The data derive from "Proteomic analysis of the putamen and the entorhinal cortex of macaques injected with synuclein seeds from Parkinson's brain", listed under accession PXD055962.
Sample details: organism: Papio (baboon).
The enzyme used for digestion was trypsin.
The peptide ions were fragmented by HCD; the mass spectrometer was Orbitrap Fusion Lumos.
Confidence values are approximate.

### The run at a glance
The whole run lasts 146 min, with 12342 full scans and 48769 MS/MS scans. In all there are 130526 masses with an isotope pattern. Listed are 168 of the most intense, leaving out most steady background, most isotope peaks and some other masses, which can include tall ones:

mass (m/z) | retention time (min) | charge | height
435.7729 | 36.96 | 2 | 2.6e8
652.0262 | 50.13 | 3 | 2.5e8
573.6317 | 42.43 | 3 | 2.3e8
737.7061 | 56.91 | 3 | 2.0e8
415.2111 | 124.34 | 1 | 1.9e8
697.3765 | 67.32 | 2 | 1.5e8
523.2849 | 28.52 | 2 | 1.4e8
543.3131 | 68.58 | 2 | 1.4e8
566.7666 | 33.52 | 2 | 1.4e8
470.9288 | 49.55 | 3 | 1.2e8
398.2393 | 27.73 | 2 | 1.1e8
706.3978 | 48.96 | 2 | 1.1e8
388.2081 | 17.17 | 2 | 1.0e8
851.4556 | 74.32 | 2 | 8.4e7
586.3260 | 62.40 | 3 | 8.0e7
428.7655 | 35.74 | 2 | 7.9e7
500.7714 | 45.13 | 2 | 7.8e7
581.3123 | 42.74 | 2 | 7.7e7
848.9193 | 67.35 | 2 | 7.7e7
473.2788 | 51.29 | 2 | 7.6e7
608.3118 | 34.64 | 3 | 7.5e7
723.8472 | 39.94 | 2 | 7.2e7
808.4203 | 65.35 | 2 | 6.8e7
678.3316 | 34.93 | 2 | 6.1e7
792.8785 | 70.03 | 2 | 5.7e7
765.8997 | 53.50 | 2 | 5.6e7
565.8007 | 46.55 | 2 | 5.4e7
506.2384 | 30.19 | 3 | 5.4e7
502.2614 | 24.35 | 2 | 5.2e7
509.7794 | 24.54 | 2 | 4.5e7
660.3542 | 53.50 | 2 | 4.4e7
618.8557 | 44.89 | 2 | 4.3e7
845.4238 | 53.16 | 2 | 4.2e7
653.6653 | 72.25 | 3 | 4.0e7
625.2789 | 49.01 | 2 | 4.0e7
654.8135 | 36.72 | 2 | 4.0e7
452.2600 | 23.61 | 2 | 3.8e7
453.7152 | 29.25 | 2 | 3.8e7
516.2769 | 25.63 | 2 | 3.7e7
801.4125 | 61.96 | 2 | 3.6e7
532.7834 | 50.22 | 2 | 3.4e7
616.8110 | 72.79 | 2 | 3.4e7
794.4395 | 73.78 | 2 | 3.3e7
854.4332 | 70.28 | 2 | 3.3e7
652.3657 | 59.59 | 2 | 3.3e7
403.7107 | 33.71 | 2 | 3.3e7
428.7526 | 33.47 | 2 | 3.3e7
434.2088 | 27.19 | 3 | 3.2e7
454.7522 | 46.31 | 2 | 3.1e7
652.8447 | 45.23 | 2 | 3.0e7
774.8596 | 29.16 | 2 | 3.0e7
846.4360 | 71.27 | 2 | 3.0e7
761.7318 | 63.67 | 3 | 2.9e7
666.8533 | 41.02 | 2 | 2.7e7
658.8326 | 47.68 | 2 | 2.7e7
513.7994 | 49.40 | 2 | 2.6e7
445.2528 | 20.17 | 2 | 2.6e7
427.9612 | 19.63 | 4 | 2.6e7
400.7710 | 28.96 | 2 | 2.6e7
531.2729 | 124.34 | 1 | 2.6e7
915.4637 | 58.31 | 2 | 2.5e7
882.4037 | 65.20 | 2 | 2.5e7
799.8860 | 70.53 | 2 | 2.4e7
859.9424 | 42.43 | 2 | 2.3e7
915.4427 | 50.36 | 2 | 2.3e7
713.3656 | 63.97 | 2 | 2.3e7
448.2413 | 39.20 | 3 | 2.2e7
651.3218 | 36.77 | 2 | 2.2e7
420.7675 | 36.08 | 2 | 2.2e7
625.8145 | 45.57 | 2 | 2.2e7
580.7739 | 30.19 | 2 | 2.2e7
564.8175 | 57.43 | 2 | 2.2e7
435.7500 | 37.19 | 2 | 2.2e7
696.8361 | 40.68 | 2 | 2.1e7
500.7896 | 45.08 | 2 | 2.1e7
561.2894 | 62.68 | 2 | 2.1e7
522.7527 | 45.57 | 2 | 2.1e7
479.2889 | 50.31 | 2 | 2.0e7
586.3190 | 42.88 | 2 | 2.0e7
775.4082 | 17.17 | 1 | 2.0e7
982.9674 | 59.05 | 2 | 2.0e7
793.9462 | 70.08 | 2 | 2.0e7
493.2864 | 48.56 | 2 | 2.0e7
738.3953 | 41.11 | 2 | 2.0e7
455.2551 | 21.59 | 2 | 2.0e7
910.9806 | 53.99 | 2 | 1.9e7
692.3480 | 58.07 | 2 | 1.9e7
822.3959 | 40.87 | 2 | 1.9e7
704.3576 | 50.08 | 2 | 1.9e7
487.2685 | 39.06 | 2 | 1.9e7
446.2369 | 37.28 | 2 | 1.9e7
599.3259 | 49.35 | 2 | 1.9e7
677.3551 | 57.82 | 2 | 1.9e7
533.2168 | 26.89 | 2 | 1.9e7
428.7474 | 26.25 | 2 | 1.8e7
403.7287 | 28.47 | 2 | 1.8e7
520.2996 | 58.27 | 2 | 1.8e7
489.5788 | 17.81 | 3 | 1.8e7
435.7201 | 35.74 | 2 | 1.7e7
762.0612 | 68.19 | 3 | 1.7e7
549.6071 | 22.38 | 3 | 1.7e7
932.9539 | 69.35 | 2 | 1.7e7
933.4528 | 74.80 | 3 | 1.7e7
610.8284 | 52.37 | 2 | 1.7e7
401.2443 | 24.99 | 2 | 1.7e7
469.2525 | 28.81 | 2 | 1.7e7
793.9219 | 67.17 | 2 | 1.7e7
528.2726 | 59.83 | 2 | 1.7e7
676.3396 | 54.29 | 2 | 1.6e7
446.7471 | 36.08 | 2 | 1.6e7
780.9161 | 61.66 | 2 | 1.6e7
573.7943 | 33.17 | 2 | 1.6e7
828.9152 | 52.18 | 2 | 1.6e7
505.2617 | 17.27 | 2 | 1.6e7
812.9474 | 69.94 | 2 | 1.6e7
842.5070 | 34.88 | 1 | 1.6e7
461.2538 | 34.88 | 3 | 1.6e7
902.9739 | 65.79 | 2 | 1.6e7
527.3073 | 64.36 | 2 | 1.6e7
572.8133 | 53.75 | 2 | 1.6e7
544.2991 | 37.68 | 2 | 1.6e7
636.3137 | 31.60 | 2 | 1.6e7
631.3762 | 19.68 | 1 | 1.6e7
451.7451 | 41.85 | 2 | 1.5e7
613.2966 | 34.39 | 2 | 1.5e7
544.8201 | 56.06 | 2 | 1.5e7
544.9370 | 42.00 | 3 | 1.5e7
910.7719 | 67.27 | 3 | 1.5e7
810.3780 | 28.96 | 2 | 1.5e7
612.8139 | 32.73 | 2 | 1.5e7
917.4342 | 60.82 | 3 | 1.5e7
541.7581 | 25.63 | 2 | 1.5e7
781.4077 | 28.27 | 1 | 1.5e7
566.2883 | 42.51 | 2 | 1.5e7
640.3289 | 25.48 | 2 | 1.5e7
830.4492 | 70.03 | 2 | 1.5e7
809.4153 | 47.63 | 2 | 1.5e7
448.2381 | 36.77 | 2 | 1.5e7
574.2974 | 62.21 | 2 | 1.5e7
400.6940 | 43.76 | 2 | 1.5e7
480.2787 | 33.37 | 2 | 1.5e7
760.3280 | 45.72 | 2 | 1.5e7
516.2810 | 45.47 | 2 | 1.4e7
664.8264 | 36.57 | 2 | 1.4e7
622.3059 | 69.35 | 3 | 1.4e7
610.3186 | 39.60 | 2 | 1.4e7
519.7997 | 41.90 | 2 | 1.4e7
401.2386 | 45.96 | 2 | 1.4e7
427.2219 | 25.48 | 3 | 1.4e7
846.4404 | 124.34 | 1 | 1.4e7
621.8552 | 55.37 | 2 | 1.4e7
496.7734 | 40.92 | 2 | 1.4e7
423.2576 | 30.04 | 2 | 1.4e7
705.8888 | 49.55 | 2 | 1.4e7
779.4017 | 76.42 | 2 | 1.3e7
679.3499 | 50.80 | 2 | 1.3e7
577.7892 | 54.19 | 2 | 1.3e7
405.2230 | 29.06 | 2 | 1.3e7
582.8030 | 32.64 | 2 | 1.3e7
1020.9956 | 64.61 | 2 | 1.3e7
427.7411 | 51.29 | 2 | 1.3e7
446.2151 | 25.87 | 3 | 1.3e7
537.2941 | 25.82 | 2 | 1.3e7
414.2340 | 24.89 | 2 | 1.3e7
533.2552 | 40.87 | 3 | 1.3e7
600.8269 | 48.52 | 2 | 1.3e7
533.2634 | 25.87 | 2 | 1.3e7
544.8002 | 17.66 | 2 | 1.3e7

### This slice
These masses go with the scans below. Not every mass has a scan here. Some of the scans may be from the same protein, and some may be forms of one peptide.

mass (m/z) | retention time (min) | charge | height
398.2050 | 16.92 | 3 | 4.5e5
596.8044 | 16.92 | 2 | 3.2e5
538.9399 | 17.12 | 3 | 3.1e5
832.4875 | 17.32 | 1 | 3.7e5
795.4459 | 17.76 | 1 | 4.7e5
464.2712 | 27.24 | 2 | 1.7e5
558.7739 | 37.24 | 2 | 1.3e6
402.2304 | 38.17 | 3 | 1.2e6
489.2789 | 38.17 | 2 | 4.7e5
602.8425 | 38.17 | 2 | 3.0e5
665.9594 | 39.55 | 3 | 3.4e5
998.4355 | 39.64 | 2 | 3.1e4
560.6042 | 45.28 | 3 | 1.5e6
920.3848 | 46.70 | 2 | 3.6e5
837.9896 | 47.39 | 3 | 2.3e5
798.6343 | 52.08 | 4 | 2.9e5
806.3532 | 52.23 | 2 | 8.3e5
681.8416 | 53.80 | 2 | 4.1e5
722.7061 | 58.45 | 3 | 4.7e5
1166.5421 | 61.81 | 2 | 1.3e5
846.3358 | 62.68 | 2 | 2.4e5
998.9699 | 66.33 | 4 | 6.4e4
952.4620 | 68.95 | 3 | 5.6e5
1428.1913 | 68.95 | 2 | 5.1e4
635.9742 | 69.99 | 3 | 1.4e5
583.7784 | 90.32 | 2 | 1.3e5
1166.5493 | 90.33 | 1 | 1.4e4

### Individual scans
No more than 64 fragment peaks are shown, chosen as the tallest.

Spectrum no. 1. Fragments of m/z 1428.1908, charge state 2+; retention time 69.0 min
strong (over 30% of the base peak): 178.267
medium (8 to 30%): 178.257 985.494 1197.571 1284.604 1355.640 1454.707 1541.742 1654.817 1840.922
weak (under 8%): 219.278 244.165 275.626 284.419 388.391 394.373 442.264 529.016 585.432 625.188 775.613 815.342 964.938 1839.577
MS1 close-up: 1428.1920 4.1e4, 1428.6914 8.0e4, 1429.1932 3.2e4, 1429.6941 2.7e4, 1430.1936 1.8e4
What each peak is: 244.165 is y2 +PK; 442.264 is y4 +PT; 985.494 is y9; 1197.571 is y11 +PD; 1284.604 is y12 +S; 1355.640 is y13 +A; 1454.707 is y14 +V; 1541.742 is y15 +S; 1654.817 is y16 +L; 1840.922 is y18 +SV; 815.342 is b8
Proposed sequence: SLSPDDAESLSVLSVASPDTANQEPTPK, probability 90%

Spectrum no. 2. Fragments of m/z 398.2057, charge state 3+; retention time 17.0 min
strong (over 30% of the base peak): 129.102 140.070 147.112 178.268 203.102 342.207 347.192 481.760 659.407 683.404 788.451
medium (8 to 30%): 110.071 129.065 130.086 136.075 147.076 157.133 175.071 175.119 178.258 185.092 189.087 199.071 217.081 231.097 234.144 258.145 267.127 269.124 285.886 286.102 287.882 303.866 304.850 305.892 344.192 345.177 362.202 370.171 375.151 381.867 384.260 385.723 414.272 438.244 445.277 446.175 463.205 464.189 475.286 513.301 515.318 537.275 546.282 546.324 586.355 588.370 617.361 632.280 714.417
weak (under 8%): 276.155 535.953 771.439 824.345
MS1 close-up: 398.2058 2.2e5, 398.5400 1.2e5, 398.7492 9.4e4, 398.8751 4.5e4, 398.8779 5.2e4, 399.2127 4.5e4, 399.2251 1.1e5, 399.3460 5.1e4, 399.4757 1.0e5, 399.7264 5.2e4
What each peak is: 147.112 is y1 +K; 276.155 is y2 +E; 347.192 is y3 +A; 475.286 is y4 +K; 588.370 is y5 +L; 659.407 is y6 +A; 788.451 is y7 +E; 438.244 is y8 2+ +S; 481.760 is y9 2+ +S; 546.282 is y10 2+ +E; 231.097 is b2 +TE; 129.102 is y1-H2O; 130.086 is y1-NH3; 258.145 is y2-H2O; 385.723 is y7-H2O 2+; 537.275 is y10-H2O 2+; 203.102 is a2; 375.151 is int(SSEA); 384.260 is int(ALKA)
Proposed sequence: TESSEALKAEK, probability 99%

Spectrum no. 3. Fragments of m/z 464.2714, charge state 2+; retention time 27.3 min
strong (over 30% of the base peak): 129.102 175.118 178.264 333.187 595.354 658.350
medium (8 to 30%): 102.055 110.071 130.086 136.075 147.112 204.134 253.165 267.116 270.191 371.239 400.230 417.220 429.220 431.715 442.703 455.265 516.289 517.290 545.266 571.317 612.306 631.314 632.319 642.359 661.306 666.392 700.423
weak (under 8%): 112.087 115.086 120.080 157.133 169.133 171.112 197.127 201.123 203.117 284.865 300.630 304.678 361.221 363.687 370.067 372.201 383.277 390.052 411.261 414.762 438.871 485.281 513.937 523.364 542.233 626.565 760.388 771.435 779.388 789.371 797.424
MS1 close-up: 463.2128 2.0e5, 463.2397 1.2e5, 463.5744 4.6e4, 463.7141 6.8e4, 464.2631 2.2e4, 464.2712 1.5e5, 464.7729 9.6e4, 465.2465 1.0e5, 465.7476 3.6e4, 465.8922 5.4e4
What each peak is: 175.118 is y1 +R; 333.187 is y3 +AS; 545.266 is y5 +PD; 658.350 is y6 +L; 270.191 is b2 +LR; 383.277 is b3 +L; 595.354 is b5 +PD; 666.392 is b6 +A; 797.424 is y7-NH3; 253.165 is b2-NH3; 455.265 is p-H2O 2+; 112.087 is R-NH3 immonium
Proposed sequence: LRLPDASR, probability 99%

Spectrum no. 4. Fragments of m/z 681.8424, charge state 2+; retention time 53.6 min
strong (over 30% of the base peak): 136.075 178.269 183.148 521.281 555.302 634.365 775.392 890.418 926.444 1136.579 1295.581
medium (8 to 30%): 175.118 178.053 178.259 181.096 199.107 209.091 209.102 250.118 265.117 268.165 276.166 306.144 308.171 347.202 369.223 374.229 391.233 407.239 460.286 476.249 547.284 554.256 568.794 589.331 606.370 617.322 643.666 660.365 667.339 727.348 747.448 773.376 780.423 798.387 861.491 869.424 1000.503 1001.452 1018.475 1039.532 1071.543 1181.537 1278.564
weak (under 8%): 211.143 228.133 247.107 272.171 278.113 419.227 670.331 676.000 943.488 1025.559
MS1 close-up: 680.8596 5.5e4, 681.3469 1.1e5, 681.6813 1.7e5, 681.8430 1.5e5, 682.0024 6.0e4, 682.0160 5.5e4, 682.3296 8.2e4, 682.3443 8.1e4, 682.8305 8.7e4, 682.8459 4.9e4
What each peak is: 175.118 is y1 +R; 272.171 is y2 +P; 369.223 is y3 +P; 555.302 is y4 +W; 670.331 is y5 +D; 727.348 is y6 +G; 798.387 is y7 +A; 869.424 is y8 +A; 926.444 is y9 +G; 1039.532 is y10 +L; 1136.579 is y11 +P; 568.794 is y11 2+; 617.322 is y12 2+ +P; 209.091 is b2-H2O; 306.144 is b3-H2O; 419.227 is b4-H2O; 476.249 is b5-H2O; 547.284 is b6-H2O; 199.107 is a2; 268.165 is int(PLG)
Proposed sequence: EPPLGAAGDWPPR, probability 99%

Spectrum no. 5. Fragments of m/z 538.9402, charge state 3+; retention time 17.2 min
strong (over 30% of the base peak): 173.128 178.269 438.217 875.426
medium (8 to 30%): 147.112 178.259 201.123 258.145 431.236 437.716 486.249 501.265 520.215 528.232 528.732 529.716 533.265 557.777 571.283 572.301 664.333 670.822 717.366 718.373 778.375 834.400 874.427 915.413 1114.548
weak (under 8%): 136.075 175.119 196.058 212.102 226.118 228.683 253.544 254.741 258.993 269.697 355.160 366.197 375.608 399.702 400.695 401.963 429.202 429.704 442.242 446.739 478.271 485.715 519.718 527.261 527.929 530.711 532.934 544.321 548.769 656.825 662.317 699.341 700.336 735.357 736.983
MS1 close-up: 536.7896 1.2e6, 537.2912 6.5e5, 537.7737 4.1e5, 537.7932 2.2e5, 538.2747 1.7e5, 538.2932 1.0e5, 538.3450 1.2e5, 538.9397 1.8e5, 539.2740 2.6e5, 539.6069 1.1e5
What each peak is: 147.112 is y1 +K; 501.265 is y4 +PEQ; 572.301 is y5 +A; 442.242 is b4; 571.283 is b5 +E; 699.341 is b6 +Q; 400.695 is b7 2+ +T; 915.413 is b8 +D; 1114.548 is b10 +KA; 557.777 is b10 2+; 670.822 is b12 2+ +PE; 258.145 is y2-NH3; 399.702 is y7-NH3 2+; 548.769 is b10-H2O 2+; 662.317 is b12-NH3 2+; 532.934 is p-H2O 3+; 533.265 is p-NH3 3+; 355.160 is int(PEQ)
Proposed sequence: GRDLEQTDKAPEQK, probability 99%

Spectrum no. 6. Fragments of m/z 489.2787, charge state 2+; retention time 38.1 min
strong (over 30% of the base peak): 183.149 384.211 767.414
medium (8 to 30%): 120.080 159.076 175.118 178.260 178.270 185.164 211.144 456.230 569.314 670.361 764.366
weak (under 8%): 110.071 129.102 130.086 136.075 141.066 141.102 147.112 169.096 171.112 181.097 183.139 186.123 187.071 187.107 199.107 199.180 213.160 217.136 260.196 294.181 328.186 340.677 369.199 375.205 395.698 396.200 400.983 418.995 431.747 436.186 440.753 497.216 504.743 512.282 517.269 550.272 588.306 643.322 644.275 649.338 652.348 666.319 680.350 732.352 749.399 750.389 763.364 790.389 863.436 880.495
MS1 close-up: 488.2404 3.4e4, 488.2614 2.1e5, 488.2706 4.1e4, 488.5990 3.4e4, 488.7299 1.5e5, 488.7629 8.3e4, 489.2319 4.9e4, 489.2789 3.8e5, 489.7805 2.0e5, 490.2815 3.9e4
What each peak is: 175.118 is y1 +R; 369.199 is y3 +GH; 456.230 is y4 +S; 569.314 is y5 +I; 670.361 is y6 +T; 767.414 is y7 +P; 384.211 is y7 2+; 880.495 is y8 +L; 440.753 is y8 2+; 211.144 is b2 +PL; 652.348 is y6-H2O; 749.399 is y7-H2O; 750.389 is y7-NH3; 375.205 is y7-H2O 2+; 431.747 is y8-H2O 2+; 183.149 is a2; 171.112 is int(PT-CO); 181.097 is int(PT-H2O); 199.107 is int(PT); 110.071 is H immonium
Proposed sequence: PLPTISGHR, probability 99%

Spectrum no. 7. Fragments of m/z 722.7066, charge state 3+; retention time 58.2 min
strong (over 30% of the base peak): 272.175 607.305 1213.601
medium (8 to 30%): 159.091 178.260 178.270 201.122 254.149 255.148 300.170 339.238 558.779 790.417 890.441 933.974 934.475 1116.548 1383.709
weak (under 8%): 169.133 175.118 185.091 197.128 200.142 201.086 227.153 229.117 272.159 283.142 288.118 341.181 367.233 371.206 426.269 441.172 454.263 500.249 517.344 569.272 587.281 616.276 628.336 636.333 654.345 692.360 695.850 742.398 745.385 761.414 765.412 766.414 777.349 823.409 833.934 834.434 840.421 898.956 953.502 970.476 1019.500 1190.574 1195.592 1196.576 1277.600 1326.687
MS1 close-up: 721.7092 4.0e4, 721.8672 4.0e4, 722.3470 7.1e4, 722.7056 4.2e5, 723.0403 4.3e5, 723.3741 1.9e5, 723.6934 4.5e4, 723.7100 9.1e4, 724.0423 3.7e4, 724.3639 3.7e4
What each peak is: 175.118 is y1 +R; 517.344 is y4 +KLT; 761.414 is y6 +ED; 1019.500 is y8 +EE; 1116.548 is y9 +P; 558.779 is y9 2+; 1213.601 is y10 +P; 607.305 is y10 2+; 1326.687 is y11 +L; 1383.709 is y12 +G; 692.360 is y12 2+; 790.417 is y14 2+ +PV; 833.934 is y15 2+ +S; 933.974 is y17 2+ +AE; 300.170 is b2 +WL; 371.206 is b3 +A; 500.249 is b4 +E; 587.281 is b5 +S; 840.421 is b8 +PVG; 953.502 is b9 +L; 1195.592 is y10-H2O; 1196.576 is y10-NH3; 569.272 is b5-H2O; 272.175 is a2; 169.133 is int(PV-CO); 185.091 is int(SP); 197.128 is int(PV); 201.086 is int(AE); 254.149 is int(PVG); 288.118 is int(AES); 341.181 is int(SPVG); 367.233 is int(PVGL); 159.091 is W immonium; 834.434 is y15 2+ 13C; 934.475 is y17 2+ 13C
Proposed sequence: WLAESPVGLPPEEEDKLTR, probability 99%

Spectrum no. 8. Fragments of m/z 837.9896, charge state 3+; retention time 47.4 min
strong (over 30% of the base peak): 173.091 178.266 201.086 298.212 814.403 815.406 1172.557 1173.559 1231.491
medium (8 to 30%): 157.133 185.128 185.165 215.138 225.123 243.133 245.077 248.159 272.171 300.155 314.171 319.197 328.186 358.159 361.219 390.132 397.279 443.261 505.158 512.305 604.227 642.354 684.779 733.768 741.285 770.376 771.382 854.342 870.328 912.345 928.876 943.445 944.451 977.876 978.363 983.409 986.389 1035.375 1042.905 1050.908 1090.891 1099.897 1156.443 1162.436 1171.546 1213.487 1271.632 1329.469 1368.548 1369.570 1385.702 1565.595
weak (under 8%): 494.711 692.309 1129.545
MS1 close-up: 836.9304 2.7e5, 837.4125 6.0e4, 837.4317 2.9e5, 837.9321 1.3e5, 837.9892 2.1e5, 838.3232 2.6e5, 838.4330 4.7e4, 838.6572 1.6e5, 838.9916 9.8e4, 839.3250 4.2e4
What each peak is: 248.159 is y2 +TK; 319.197 is y3 +A; 692.309 is y6 +EED; 1329.469 is y11; 733.768 is y12 2+ +H; 1565.595 is y13 +V; 912.345 is y15 2+ +EE; 1035.375 is y17 2+ +DM; 1099.897 is y18 2+ +E; 1156.443 is y19 2+ +L; 201.086 is b2 +AE; 314.171 is b3 +L; 1231.491 is y11-H3PO4; 1368.548 is y12-H3PO4; 684.779 is y12-H3PO4 2+; 928.876 is y16-H3PO4 2+; 986.389 is y17-H3PO4 2+; 1050.908 is y18-H3PO4 2+; 1090.891 is y18-H2O 2+; 173.091 is a2; 358.159 is int(LED); 390.132 is int(MEE); 505.158 is int(EDME)
Proposed sequence: AELEDMEEVHPS[Phospho]DEEEEDATK, probability 80%

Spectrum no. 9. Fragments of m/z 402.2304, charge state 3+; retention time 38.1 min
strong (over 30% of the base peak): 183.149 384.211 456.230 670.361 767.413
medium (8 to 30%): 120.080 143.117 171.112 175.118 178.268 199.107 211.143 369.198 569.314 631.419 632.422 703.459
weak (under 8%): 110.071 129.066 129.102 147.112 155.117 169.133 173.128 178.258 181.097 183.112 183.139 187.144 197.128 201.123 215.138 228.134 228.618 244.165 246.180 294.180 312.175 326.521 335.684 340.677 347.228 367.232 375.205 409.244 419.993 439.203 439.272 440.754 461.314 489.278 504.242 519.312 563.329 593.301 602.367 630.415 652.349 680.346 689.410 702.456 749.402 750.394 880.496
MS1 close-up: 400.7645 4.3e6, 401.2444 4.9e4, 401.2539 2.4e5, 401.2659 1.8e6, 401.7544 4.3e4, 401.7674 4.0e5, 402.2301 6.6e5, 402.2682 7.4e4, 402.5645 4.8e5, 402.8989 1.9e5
Compared with scan 6, this peptide measures about 227.13 Da heavier. The two peak together, so the shorter may have broken off the longer in the ion source. Shared peaks include scan 6's y3, y4, y5, y6, y7, y7 2+, y8 and y8 2+.
What each peak is: 175.118 is y1 +R; 312.175 is y2 +H; 369.198 is y3 +G; 456.230 is y4 +S; 228.618 is y4 2+; 569.314 is y5 +I; 670.361 is y6 +T; 335.684 is y6 2+; 767.413 is y7 +P; 384.211 is y7 2+; 880.496 is y8 +L; 440.754 is y8 2+; 489.278 is y9 2+ +P; 326.521 is y9 3+; 129.066 is b2 +GA; 228.134 is b3 +V; 439.203 is y4-NH3; 652.349 is y6-H2O; 749.402 is y7-H2O; 750.394 is y7-NH3; 375.205 is y7-H2O 2+; 143.117 is int(AV-CO); 169.133 is int(VP-CO); 171.112 is int(AV); 173.128 is int(IS-CO); 181.097 is int(PT-H2O); 183.112 is int(IS-H2O); 183.149 is int(PL-CO); 187.144 is int(TI-CO); 197.128 is int(VP); 199.107 is int(PT); 201.123 is int(IS); 211.143 is int(PL); 215.138 is int(TI); 409.244 is int(PLPT); 593.301 is int(PTISGH); 110.071 is H immonium
Proposed sequence: GAVPLPTISGHR, probability 99%

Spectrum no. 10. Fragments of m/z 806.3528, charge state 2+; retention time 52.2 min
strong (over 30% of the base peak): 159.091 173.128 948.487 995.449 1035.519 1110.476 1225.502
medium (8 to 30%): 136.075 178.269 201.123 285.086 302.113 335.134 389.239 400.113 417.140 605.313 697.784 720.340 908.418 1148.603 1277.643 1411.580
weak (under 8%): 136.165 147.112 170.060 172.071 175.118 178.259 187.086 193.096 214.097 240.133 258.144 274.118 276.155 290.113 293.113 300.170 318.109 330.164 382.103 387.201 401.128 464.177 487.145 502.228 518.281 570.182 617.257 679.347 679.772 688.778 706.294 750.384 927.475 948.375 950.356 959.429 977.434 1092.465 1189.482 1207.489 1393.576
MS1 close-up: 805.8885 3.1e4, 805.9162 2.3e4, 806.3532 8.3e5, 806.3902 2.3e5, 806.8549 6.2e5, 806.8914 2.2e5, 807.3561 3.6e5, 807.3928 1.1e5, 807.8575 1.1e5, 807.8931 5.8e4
What each peak is: 147.112 is y1 +K; 276.155 is y2 +E; 389.239 is y3 +L; 518.281 is y4 +E; 605.313 is y5 +S; 720.340 is y6 +D; 908.418 is y8 +TS; 995.449 is y9 +S; 1110.476 is y10 +D; 1225.502 is y11 +D; 1411.580 is y12 +W; 706.294 is y12 2+; 201.123 is b2 +SL; 387.201 is b3 +W; 502.228 is b4 +D; 617.257 is b5 +D; 258.144 is y2-H2O; 977.434 is y9-H2O; 1092.465 is y10-H2O; 1207.489 is y11-H2O; 1393.576 is y12-H2O; 697.784 is y12-NH3 2+; 173.128 is a2; 274.118 is int(WD-CO); 300.170 is int(LW); 302.113 is int(WD); 330.164 is int(SEL); 417.140 is int(WDD); 159.091 is W immonium
Proposed sequence: SLWDDSTSDSELEK, probability 99%

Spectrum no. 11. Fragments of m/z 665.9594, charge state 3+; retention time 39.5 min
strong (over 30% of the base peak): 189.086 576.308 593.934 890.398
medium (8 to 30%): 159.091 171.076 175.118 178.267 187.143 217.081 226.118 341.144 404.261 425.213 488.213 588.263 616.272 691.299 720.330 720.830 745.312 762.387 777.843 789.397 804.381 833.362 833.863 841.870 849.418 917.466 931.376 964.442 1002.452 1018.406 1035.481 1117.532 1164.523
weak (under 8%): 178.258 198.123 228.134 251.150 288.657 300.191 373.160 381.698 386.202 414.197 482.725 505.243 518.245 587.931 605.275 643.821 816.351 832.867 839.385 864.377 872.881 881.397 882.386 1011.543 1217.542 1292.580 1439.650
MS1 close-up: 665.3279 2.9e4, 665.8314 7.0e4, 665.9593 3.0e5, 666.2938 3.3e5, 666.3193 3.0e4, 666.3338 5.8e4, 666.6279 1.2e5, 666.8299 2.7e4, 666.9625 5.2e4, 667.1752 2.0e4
What each peak is: 175.118 is y1 +R; 404.261 is y3 +TK; 576.308 is y5 +GD; 288.657 is y5 2+; 762.387 is y6 +W; 381.698 is y6 2+; 849.418 is y7 +S; 425.213 is y7 2+; 964.442 is y8 +D; 482.725 is y8 2+; 1035.481 is y9 +A; 518.245 is y9 2+; 1164.523 is y10 +E; 1292.580 is y11 +Q; 1439.650 is y12 +F; 720.330 is y12 2+; 777.843 is y13 2+ +D; 841.870 is y14 2+ +Q; 890.398 is y15 2+ +P; 593.934 is y15 3+; 217.081 is b2 +SE; 832.867 is y14-H2O 2+; 833.362 is y14-NH3 2+; 881.397 is y15-H2O 2+; 189.086 is a2; 198.123 is int(PQ-CO); 226.118 is int(PQ); 341.144 is int(PQD); 488.213 is int(PQDF); 616.272 is int(PQDFQ); 745.312 is int(PQDFQE); 159.091 is W immonium; 720.830 is y12 2+ 13C; 833.863 is y14-NH3 2+ 13C
Proposed sequence: SEPQDFQEADSWGDTKR, probability 99%

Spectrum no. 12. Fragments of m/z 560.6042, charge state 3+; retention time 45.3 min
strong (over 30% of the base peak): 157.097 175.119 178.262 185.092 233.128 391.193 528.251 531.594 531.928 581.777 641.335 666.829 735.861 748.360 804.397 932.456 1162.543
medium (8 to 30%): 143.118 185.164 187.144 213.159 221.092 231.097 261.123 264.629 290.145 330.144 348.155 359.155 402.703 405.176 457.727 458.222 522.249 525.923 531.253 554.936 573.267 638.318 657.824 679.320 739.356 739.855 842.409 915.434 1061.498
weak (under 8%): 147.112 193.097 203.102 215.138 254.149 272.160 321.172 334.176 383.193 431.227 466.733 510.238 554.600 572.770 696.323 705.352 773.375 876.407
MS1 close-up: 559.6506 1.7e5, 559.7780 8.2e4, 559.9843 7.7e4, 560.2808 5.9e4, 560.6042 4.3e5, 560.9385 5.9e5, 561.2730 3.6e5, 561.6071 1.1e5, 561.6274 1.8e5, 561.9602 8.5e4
What each peak is: 175.119 is y1 +R; 290.145 is y2 +D; 391.193 is y3 +T; 528.251 is y4 +H; 264.629 is y4 2+; 641.335 is y5 +L; 321.172 is y5 2+; 804.397 is y6 +Y; 402.703 is y6 2+; 932.456 is y7 +Q; 466.733 is y7 2+; 1061.498 is y8 +E; 531.253 is y8 2+; 1162.543 is y9 +T; 581.777 is y9 2+; 638.318 is y10 2+ +L; 666.829 is y11 2+ +G; 531.594 is y13 3+ +PY; 185.092 is b2 +SP; 348.155 is b3 +Y; 405.176 is b4 +G; 876.407 is b8; 510.238 is y4-H2O; 915.434 is y7-NH3; 457.727 is y7-H2O 2+; 458.222 is y7-NH3 2+; 522.249 is y8-H2O 2+; 572.770 is y9-H2O 2+; 573.267 is y9-NH3 2+; 657.824 is y11-H2O 2+; 739.356 is y12-H2O 2+; 739.855 is y12-NH3 2+; 330.144 is b3-H2O; 157.097 is a2; 554.600 is p-H2O 3+; 187.144 is int(LT-CO); 193.097 is int(YG-CO); 203.102 is int(TE-CO); 215.138 is int(LT); 221.092 is int(YG); 231.097 is int(TE); 233.128 is int(PY-CO); 254.149 is int(GLT-H2O); 261.123 is int(PY); 272.160 is int(GLT); 334.176 is int(YGL); 359.155 is int(TEQ); 431.227 is int(PYGL); 531.928 is y13 3+ 13C; 554.936 is p-H2O 3+ 13C
Proposed sequence: SPYGLTEQYLHTDR, probability 99%

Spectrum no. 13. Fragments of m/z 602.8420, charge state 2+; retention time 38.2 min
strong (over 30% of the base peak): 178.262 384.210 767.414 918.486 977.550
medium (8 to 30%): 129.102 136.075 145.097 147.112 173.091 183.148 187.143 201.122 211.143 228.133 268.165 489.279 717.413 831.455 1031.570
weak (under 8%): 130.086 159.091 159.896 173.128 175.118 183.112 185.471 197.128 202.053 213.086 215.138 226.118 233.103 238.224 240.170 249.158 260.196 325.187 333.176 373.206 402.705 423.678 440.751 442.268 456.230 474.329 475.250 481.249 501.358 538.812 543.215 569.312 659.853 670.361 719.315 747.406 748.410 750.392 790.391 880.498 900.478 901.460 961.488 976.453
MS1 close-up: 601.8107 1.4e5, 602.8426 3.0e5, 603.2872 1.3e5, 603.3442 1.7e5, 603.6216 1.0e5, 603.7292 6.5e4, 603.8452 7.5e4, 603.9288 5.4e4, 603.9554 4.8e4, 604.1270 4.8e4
The same neutral mass as scan 9, in a different charge state and at about the same time. The peaks in common include scan 9's y4, y5, y6, y7, y7 2+, y8, y8 2+ and y9 2+.
What each peak is: 175.118 is y1 +R; 456.230 is y4 +SGH; 569.312 is y5 +I; 670.361 is y6 +T; 767.414 is y7 +P; 384.210 is y7 2+; 880.498 is y8 +L; 440.751 is y8 2+; 977.550 is y9 +P; 489.279 is y9 2+; 538.812 is y10 2+ +V; 228.133 is b3 +GAV; 325.187 is b4 +P; 750.392 is y7-NH3; 173.128 is int(IS-CO); 183.112 is int(IS-H2O); 183.148 is int(PL-CO); 187.143 is int(TI-CO); 197.128 is int(VP); 201.122 is int(IS); 211.143 is int(PL); 215.138 is int(TI); 268.165 is int(AVP)
Proposed sequence: GAVPLPTISGHR, probability 99%
Probable co-eluting peptide: YPSHSFIGEESVAAGEK/3 at m/z 603.29, with 147.112 is y1; 333.176 is y3; 475.250 is y5; 719.315 is b6; 790.391 is y8; 976.453 is y10

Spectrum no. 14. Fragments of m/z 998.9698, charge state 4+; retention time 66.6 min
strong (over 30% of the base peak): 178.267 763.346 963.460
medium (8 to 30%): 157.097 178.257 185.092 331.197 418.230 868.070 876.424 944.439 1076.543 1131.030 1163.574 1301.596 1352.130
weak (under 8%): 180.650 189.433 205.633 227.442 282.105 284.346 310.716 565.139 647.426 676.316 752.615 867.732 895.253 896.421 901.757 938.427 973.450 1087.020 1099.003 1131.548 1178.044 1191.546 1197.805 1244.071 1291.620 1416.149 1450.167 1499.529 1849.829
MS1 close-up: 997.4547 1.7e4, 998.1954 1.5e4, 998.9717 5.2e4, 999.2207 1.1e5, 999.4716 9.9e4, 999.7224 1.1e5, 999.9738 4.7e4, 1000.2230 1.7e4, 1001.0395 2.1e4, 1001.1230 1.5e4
What each peak is: 331.197 is y3 +PSK; 418.230 is y4 +S; 676.316 is y6 +EE; 763.346 is y7 +S; 963.460 is y9 +SL; 1076.543 is y10 +L; 1163.574 is y11 +S; 185.092 is b2 +SP; 1087.020 is b18 2+; 867.732 is b22 3+; 1450.167 is b25-H2O 2+; 157.097 is a2; 868.070 is b22 3+ 13C
Proposed sequence: SPYGLTEQYLHTDRWPEVSPEDTQSLSLSEESPSK, probability 90%

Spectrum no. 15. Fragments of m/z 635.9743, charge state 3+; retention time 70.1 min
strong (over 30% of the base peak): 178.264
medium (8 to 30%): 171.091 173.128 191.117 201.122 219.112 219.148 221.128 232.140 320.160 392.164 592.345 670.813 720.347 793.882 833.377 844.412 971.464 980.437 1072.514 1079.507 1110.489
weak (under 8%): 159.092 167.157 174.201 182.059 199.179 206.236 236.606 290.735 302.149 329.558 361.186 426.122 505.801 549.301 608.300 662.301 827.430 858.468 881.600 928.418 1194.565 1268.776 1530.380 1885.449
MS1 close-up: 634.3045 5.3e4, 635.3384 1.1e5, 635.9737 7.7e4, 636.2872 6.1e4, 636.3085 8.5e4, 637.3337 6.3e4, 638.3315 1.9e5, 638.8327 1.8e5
What each peak is: 232.140 is y2 +GR; 833.377 is y7; 980.437 is y8 +F; 1079.507 is y9 +V; 670.813 is y11 2+ +FN; 720.347 is y12 2+ +V; 793.882 is y13 2+ +F; 844.412 is y14 2+ +T; 219.112 is b2 +FA; 320.160 is b3 +T; 662.301 is y11-NH3 2+; 302.149 is b3-H2O; 191.117 is a2; 361.186 is int(VFN)
Proposed sequence: FATFVFNVFDENKDGR, probability 99%

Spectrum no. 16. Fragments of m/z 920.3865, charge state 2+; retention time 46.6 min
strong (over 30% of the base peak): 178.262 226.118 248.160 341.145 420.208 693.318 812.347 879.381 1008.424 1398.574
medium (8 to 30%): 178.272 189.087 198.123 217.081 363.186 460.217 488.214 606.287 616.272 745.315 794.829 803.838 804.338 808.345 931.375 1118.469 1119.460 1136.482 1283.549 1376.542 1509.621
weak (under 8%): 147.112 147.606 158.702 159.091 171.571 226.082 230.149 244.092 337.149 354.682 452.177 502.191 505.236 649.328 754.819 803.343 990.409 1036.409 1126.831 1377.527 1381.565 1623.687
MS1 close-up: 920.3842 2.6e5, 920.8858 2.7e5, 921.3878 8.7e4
Compared with scan 11, this peptide measures about 156.10 Da lighter. Shared peaks include that scan's b2. Moved by the same mass: that scan's y3 to 248.160 (y2 here), y5 to 420.208 (y4 here), y6 to 606.287 (y5 here), y7 to 693.318 (y6 here), y8 to 808.345 (y7 here).
What each peak is: 147.112 is y1 +K; 248.160 is y2 +T; 363.186 is y3 +D; 420.208 is y4 +G; 606.287 is y5 +W; 693.318 is y6 +S; 808.345 is y7 +D; 879.381 is y8 +A; 1008.424 is y9 +E; 1136.482 is y10 +Q; 1283.549 is y11 +F; 1398.574 is y12 +D; 1623.687 is y14 +PQ; 812.347 is y14 2+; 217.081 is b2 +SE; 230.149 is y2-H2O; 990.409 is y9-H2O; 1118.469 is y10-H2O; 1119.460 is y10-NH3; 1509.621 is y13-NH3; 754.819 is y13-H2O 2+; 803.343 is y14-H2O 2+; 803.838 is y14-NH3 2+; 189.087 is a2; 198.123 is int(PQ-CO); 226.118 is int(PQ); 244.092 is int(QD); 341.145 is int(PQD); 488.214 is int(PQDF); 616.272 is int(PQDFQ); 745.315 is int(PQDFQE); 159.091 is W immonium; 804.338 is y14-NH3 2+ 13C
Proposed sequence: SEPQDFQEADSWGDTK, probability 99%

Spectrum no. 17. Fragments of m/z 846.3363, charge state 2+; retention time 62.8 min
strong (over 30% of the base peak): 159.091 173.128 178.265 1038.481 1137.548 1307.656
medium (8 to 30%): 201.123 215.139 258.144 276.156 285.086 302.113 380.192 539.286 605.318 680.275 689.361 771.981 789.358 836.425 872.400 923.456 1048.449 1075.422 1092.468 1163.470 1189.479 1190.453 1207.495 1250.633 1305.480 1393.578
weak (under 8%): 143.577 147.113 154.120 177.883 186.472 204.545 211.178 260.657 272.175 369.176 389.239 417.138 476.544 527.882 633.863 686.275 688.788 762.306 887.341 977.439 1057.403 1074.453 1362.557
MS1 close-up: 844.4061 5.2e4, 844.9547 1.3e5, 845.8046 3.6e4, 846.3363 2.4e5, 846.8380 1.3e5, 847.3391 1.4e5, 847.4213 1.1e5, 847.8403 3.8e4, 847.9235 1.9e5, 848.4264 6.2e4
Compared with scan 10, this peptide measures about 79.97 Da heavier. Shared peaks include that scan's b2, y1, y2, y3 and y5. Moved by the same mass: scan 10's y9 to 1075.422, y10 to 1190.453, y11 to 1305.480.
What each peak is: 147.113 is y1 +K; 276.156 is y2 +E; 389.239 is y3 +L; 605.318 is y5 +SE; 887.341 is y7 +S[Phospho]D; 1075.422 is y9 +ST; 1190.453 is y10 +D; 1305.480 is y11 +D; 201.123 is b2 +SL; 258.144 is y2-H2O; 789.358 is y7-H3PO4; 977.439 is y9-H3PO4; 1057.403 is y9-H2O; 1092.468 is y10-H3PO4; 1207.495 is y11-H3PO4; 1393.578 is y12-H3PO4; 686.275 is b6-H2O; 173.128 is a2; 159.091 is W immonium
Proposed sequence: SLWDDSTS[Phospho]DSELEK, probability 90%; else SLWDDSTSDS[Phospho]ELEK, probability 5%
Same sequence; the site is what is uncertain.

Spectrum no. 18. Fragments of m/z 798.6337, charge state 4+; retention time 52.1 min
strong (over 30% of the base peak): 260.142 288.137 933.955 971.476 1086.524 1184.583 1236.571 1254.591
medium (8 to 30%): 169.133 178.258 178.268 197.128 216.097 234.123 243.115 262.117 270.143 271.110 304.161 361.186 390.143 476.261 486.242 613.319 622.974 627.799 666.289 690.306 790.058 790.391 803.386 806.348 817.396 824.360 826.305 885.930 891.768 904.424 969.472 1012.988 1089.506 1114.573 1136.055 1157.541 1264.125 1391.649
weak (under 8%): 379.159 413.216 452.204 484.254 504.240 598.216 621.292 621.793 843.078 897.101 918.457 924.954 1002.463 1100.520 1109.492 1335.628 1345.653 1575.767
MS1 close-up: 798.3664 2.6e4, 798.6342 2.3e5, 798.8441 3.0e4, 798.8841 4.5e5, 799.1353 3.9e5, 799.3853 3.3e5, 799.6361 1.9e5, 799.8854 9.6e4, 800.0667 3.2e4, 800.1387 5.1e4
What each peak is: 304.161 is y2 +ER; 504.240 is y4 +AE; 690.306 is y6 +GE; 803.386 is y7 +L; 971.476 is y9 +PA; 486.242 is y9 2+; 1100.520 is y10 +E; 1157.541 is y11 +G; 627.799 is y12 2+ +P; 1391.649 is y13 +H; 1575.767 is y15 +AL; 933.955 is y18 2+ +PGH; 622.974 is y18 3+; 1012.988 is y20 2+ +SA; 1086.524 is y21 2+ +F; 1136.055 is y22 2+ +V; 1184.583 is y23 2+ +P; 790.058 is y23 3+; 897.101 is y26 3+ +YGT; 288.137 is b2 +LC[Propionamide]; 666.289 is b5 +SQY; 824.360 is b7 +GT; 969.472 is b18 2+; 924.954 is y18-H2O 2+; 806.348 is b7-H2O; 1002.463 is b9-H2O; 1236.571 is b11-H2O; 1335.628 is b26-H2O 2+; 260.142 is a2; 169.133 is int(PV-CO); 197.128 is int(PV); 216.097 is int(SQ); 379.159 is int(SQY); 390.143 is int(C[Propionamide]SQ); 476.261 is int(PGHAL); 613.319 is int(PGHALH); 790.391 is y23 3+ 13C
Proposed sequence: LC[Propionamide]SQYGTPVFSAPGHALHPGEPALGEAEER, probability 75%

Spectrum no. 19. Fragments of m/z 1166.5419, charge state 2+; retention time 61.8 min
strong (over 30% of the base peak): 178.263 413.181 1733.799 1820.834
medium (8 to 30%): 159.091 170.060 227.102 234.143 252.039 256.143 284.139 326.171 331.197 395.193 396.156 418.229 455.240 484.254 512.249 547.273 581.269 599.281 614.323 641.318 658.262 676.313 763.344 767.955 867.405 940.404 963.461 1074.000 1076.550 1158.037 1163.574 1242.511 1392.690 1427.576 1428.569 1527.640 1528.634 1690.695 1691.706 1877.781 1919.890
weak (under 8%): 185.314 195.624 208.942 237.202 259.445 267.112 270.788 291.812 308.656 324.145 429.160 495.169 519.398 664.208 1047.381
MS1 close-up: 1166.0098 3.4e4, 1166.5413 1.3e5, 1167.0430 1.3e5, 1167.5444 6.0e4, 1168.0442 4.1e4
Compared with scan 14, the neutral mass is about 1660.78 Da lighter. Shared peaks include that scan's y3, y4, y6, y7, y9, y10 and y11.
What each peak is: 234.143 is y2 +SK; 331.197 is y3 +P; 418.229 is y4 +S; 547.273 is y5 +E; 676.313 is y6 +E; 763.344 is y7 +S; 963.461 is y9 +SL; 1076.550 is y10 +L; 1163.574 is y11 +S; 1392.690 is y13 +TQ; 1733.799 is y16 +PED; 867.405 is y16 2+; 1820.834 is y17 +S; 1919.890 is y18 +V; 284.139 is b2 +WP; 413.181 is b3 +E; 512.249 is b4 +V; 599.281 is b5 +S; 940.404 is b8 +PED; 581.269 is b5-H2O; 256.143 is a2; 484.254 is a4; 1158.037 is p-NH3 2+; 227.102 is int(PE); 326.171 is int(PEV); 429.160 is int(SPED); 658.262 is int(PEDTQS); 159.091 is W immonium
Proposed sequence: WPEVSPEDTQSLSLSEESPSK, probability 99%

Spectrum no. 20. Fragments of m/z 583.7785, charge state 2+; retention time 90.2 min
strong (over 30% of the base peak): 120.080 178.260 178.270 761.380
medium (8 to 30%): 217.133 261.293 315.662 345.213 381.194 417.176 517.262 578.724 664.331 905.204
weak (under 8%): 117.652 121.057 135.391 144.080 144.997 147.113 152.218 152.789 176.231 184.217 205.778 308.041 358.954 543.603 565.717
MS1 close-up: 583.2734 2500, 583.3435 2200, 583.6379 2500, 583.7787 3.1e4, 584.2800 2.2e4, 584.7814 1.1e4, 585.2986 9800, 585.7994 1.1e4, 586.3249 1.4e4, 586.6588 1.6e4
What each peak is: 147.113 is y1 +K; 345.213 is y3 +PT; 517.262 is y5 +GD; 664.331 is y6 +F; 761.380 is y7 +P; 381.194 is y7 2+; 417.176 is int(PFGD); 120.080 is F immonium
Proposed sequence: [Gln->pyro-Glu]-QFFPFGDPTK, probability 99%

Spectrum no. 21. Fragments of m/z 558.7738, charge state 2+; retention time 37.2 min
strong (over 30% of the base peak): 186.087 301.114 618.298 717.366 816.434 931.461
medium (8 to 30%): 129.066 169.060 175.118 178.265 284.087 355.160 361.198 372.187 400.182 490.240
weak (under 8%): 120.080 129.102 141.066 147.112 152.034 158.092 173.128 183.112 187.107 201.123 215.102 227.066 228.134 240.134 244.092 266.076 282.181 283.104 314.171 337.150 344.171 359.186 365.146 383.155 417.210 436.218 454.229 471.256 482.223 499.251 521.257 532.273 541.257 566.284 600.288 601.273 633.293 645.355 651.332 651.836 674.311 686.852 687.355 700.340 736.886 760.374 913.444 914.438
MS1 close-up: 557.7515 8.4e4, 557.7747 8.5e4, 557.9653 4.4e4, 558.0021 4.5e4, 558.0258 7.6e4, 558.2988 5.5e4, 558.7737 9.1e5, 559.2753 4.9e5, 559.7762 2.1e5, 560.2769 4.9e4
What each peak is: 175.118 is y1 +R; 361.198 is y2 +W; 490.240 is y3 +E; 618.298 is y4 +Q; 717.366 is y5 +V; 359.186 is y5 2+; 816.434 is y6 +V; 931.461 is y7 +D; 186.087 is b2 +GQ; 301.114 is b3 +D; 400.182 is b4 +V; 499.251 is b5 +V; 344.171 is y2-NH3; 600.288 is y4-H2O; 601.273 is y4-NH3; 700.340 is y5-NH3; 913.444 is y7-H2O; 914.438 is y7-NH3; 521.257 is y8-H2O 2+; 169.060 is b2-NH3; 283.104 is b3-H2O; 284.087 is b3-NH3; 383.155 is b4-NH3; 482.223 is b5-NH3; 158.092 is a2; 372.187 is a4; 471.256 is a5; 187.107 is int(DV-CO); 215.102 is int(DV); 228.134 is int(VQ); 244.092 is int(QD); 314.171 is int(DVV)
Proposed sequence: GQDVVQEWR, probability 99%

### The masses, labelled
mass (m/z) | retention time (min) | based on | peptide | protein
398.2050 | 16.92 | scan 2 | TESSEALKAEK | MAP1A
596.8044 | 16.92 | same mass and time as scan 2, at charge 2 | TESSEALKAEK | MAP1A
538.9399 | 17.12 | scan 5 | GRDLEQTDKAPEQK | MAP1A
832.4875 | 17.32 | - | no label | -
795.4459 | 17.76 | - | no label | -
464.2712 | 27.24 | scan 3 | LRLPDASR | MAP1A
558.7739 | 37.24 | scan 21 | GQDVVQEWR | MAP1A
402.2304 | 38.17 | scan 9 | GAVPLPTISGHR | MAP1A
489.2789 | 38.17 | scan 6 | PLPTISGHR | MAP1A
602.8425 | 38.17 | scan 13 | GAVPLPTISGHR | MAP1A
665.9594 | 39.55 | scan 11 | SEPQDFQEADSWGDTKR | MAP1A
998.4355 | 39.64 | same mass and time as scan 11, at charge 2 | SEPQDFQEADSWGDTKR | MAP1A
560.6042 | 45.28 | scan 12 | SPYGLTEQYLHTDR | MAP1A
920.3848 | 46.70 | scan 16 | SEPQDFQEADSWGDTK | MAP1A
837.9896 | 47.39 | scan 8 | AELEDMEEVHPS[Phospho]DEEEEDATK (uncertain) | MAP1A, if the peptide is right
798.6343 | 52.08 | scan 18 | LC[Propionamide]SQYGTPVFSAPGHALHPGEPALGEAEER (uncertain) | MAP1A, if the peptide is right
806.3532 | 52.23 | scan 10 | SLWDDSTSDSELEK | MAP1A
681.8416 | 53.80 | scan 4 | EPPLGAAGDWPPR | MAP1A
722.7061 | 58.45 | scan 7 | WLAESPVGLPPEEEDKLTR | MAP1A
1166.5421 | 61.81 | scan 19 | WPEVSPEDTQSLSLSEESPSK | MAP1A
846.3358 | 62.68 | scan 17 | SLWDDSTS[Phospho]DSELEK (site uncertain) | MAP1A
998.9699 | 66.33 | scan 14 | SPYGLTEQYLHTDRWPEVSPEDTQSLSLSEESPSK | MAP1A
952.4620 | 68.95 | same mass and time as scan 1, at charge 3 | SLSPDDAESLSVLSVASPDTANQEPTPK | MAP1A
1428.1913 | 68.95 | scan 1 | SLSPDDAESLSVLSVASPDTANQEPTPK | MAP1A
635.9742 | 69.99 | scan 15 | FATFVFNVFDENKDGR | Neuronal calcium sensor 1 (A0A2I3MUT4)
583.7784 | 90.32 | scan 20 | [Gln->pyro-Glu]-QFFPFGDPTK | Neuronal calcium sensor 1 (A0A2I3MUT4)
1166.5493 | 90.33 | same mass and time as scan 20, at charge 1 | [Gln->pyro-Glu]-QFFPFGDPTK | Neuronal calcium sensor 1 (A0A2I3MUT4)

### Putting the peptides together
- Scans 1, 2, 3, 4, 5, 6, 7, 9, 10, 11, 12, 13, 14, 16, 17, 19 and 21: 15 peptides of Microtubule associated protein 1A (MAP1A, A0A096NSP2, Papio anubis). These scans cover residues 143-150, 382-392, 510-521, 1019-1035, 1144-1206, 1535-1548, 1658-1666, 1787-1805, 2002-2014 and 2114-2127 of its 2818 residues. Scans 8 and 18 may belong here too.
- Scans 15 and 20: 2 peptides of Neuronal calcium sensor 1 (A0A2I3MUT4, Papio anubis). These scans cover residues 47-72 of its 185 residues.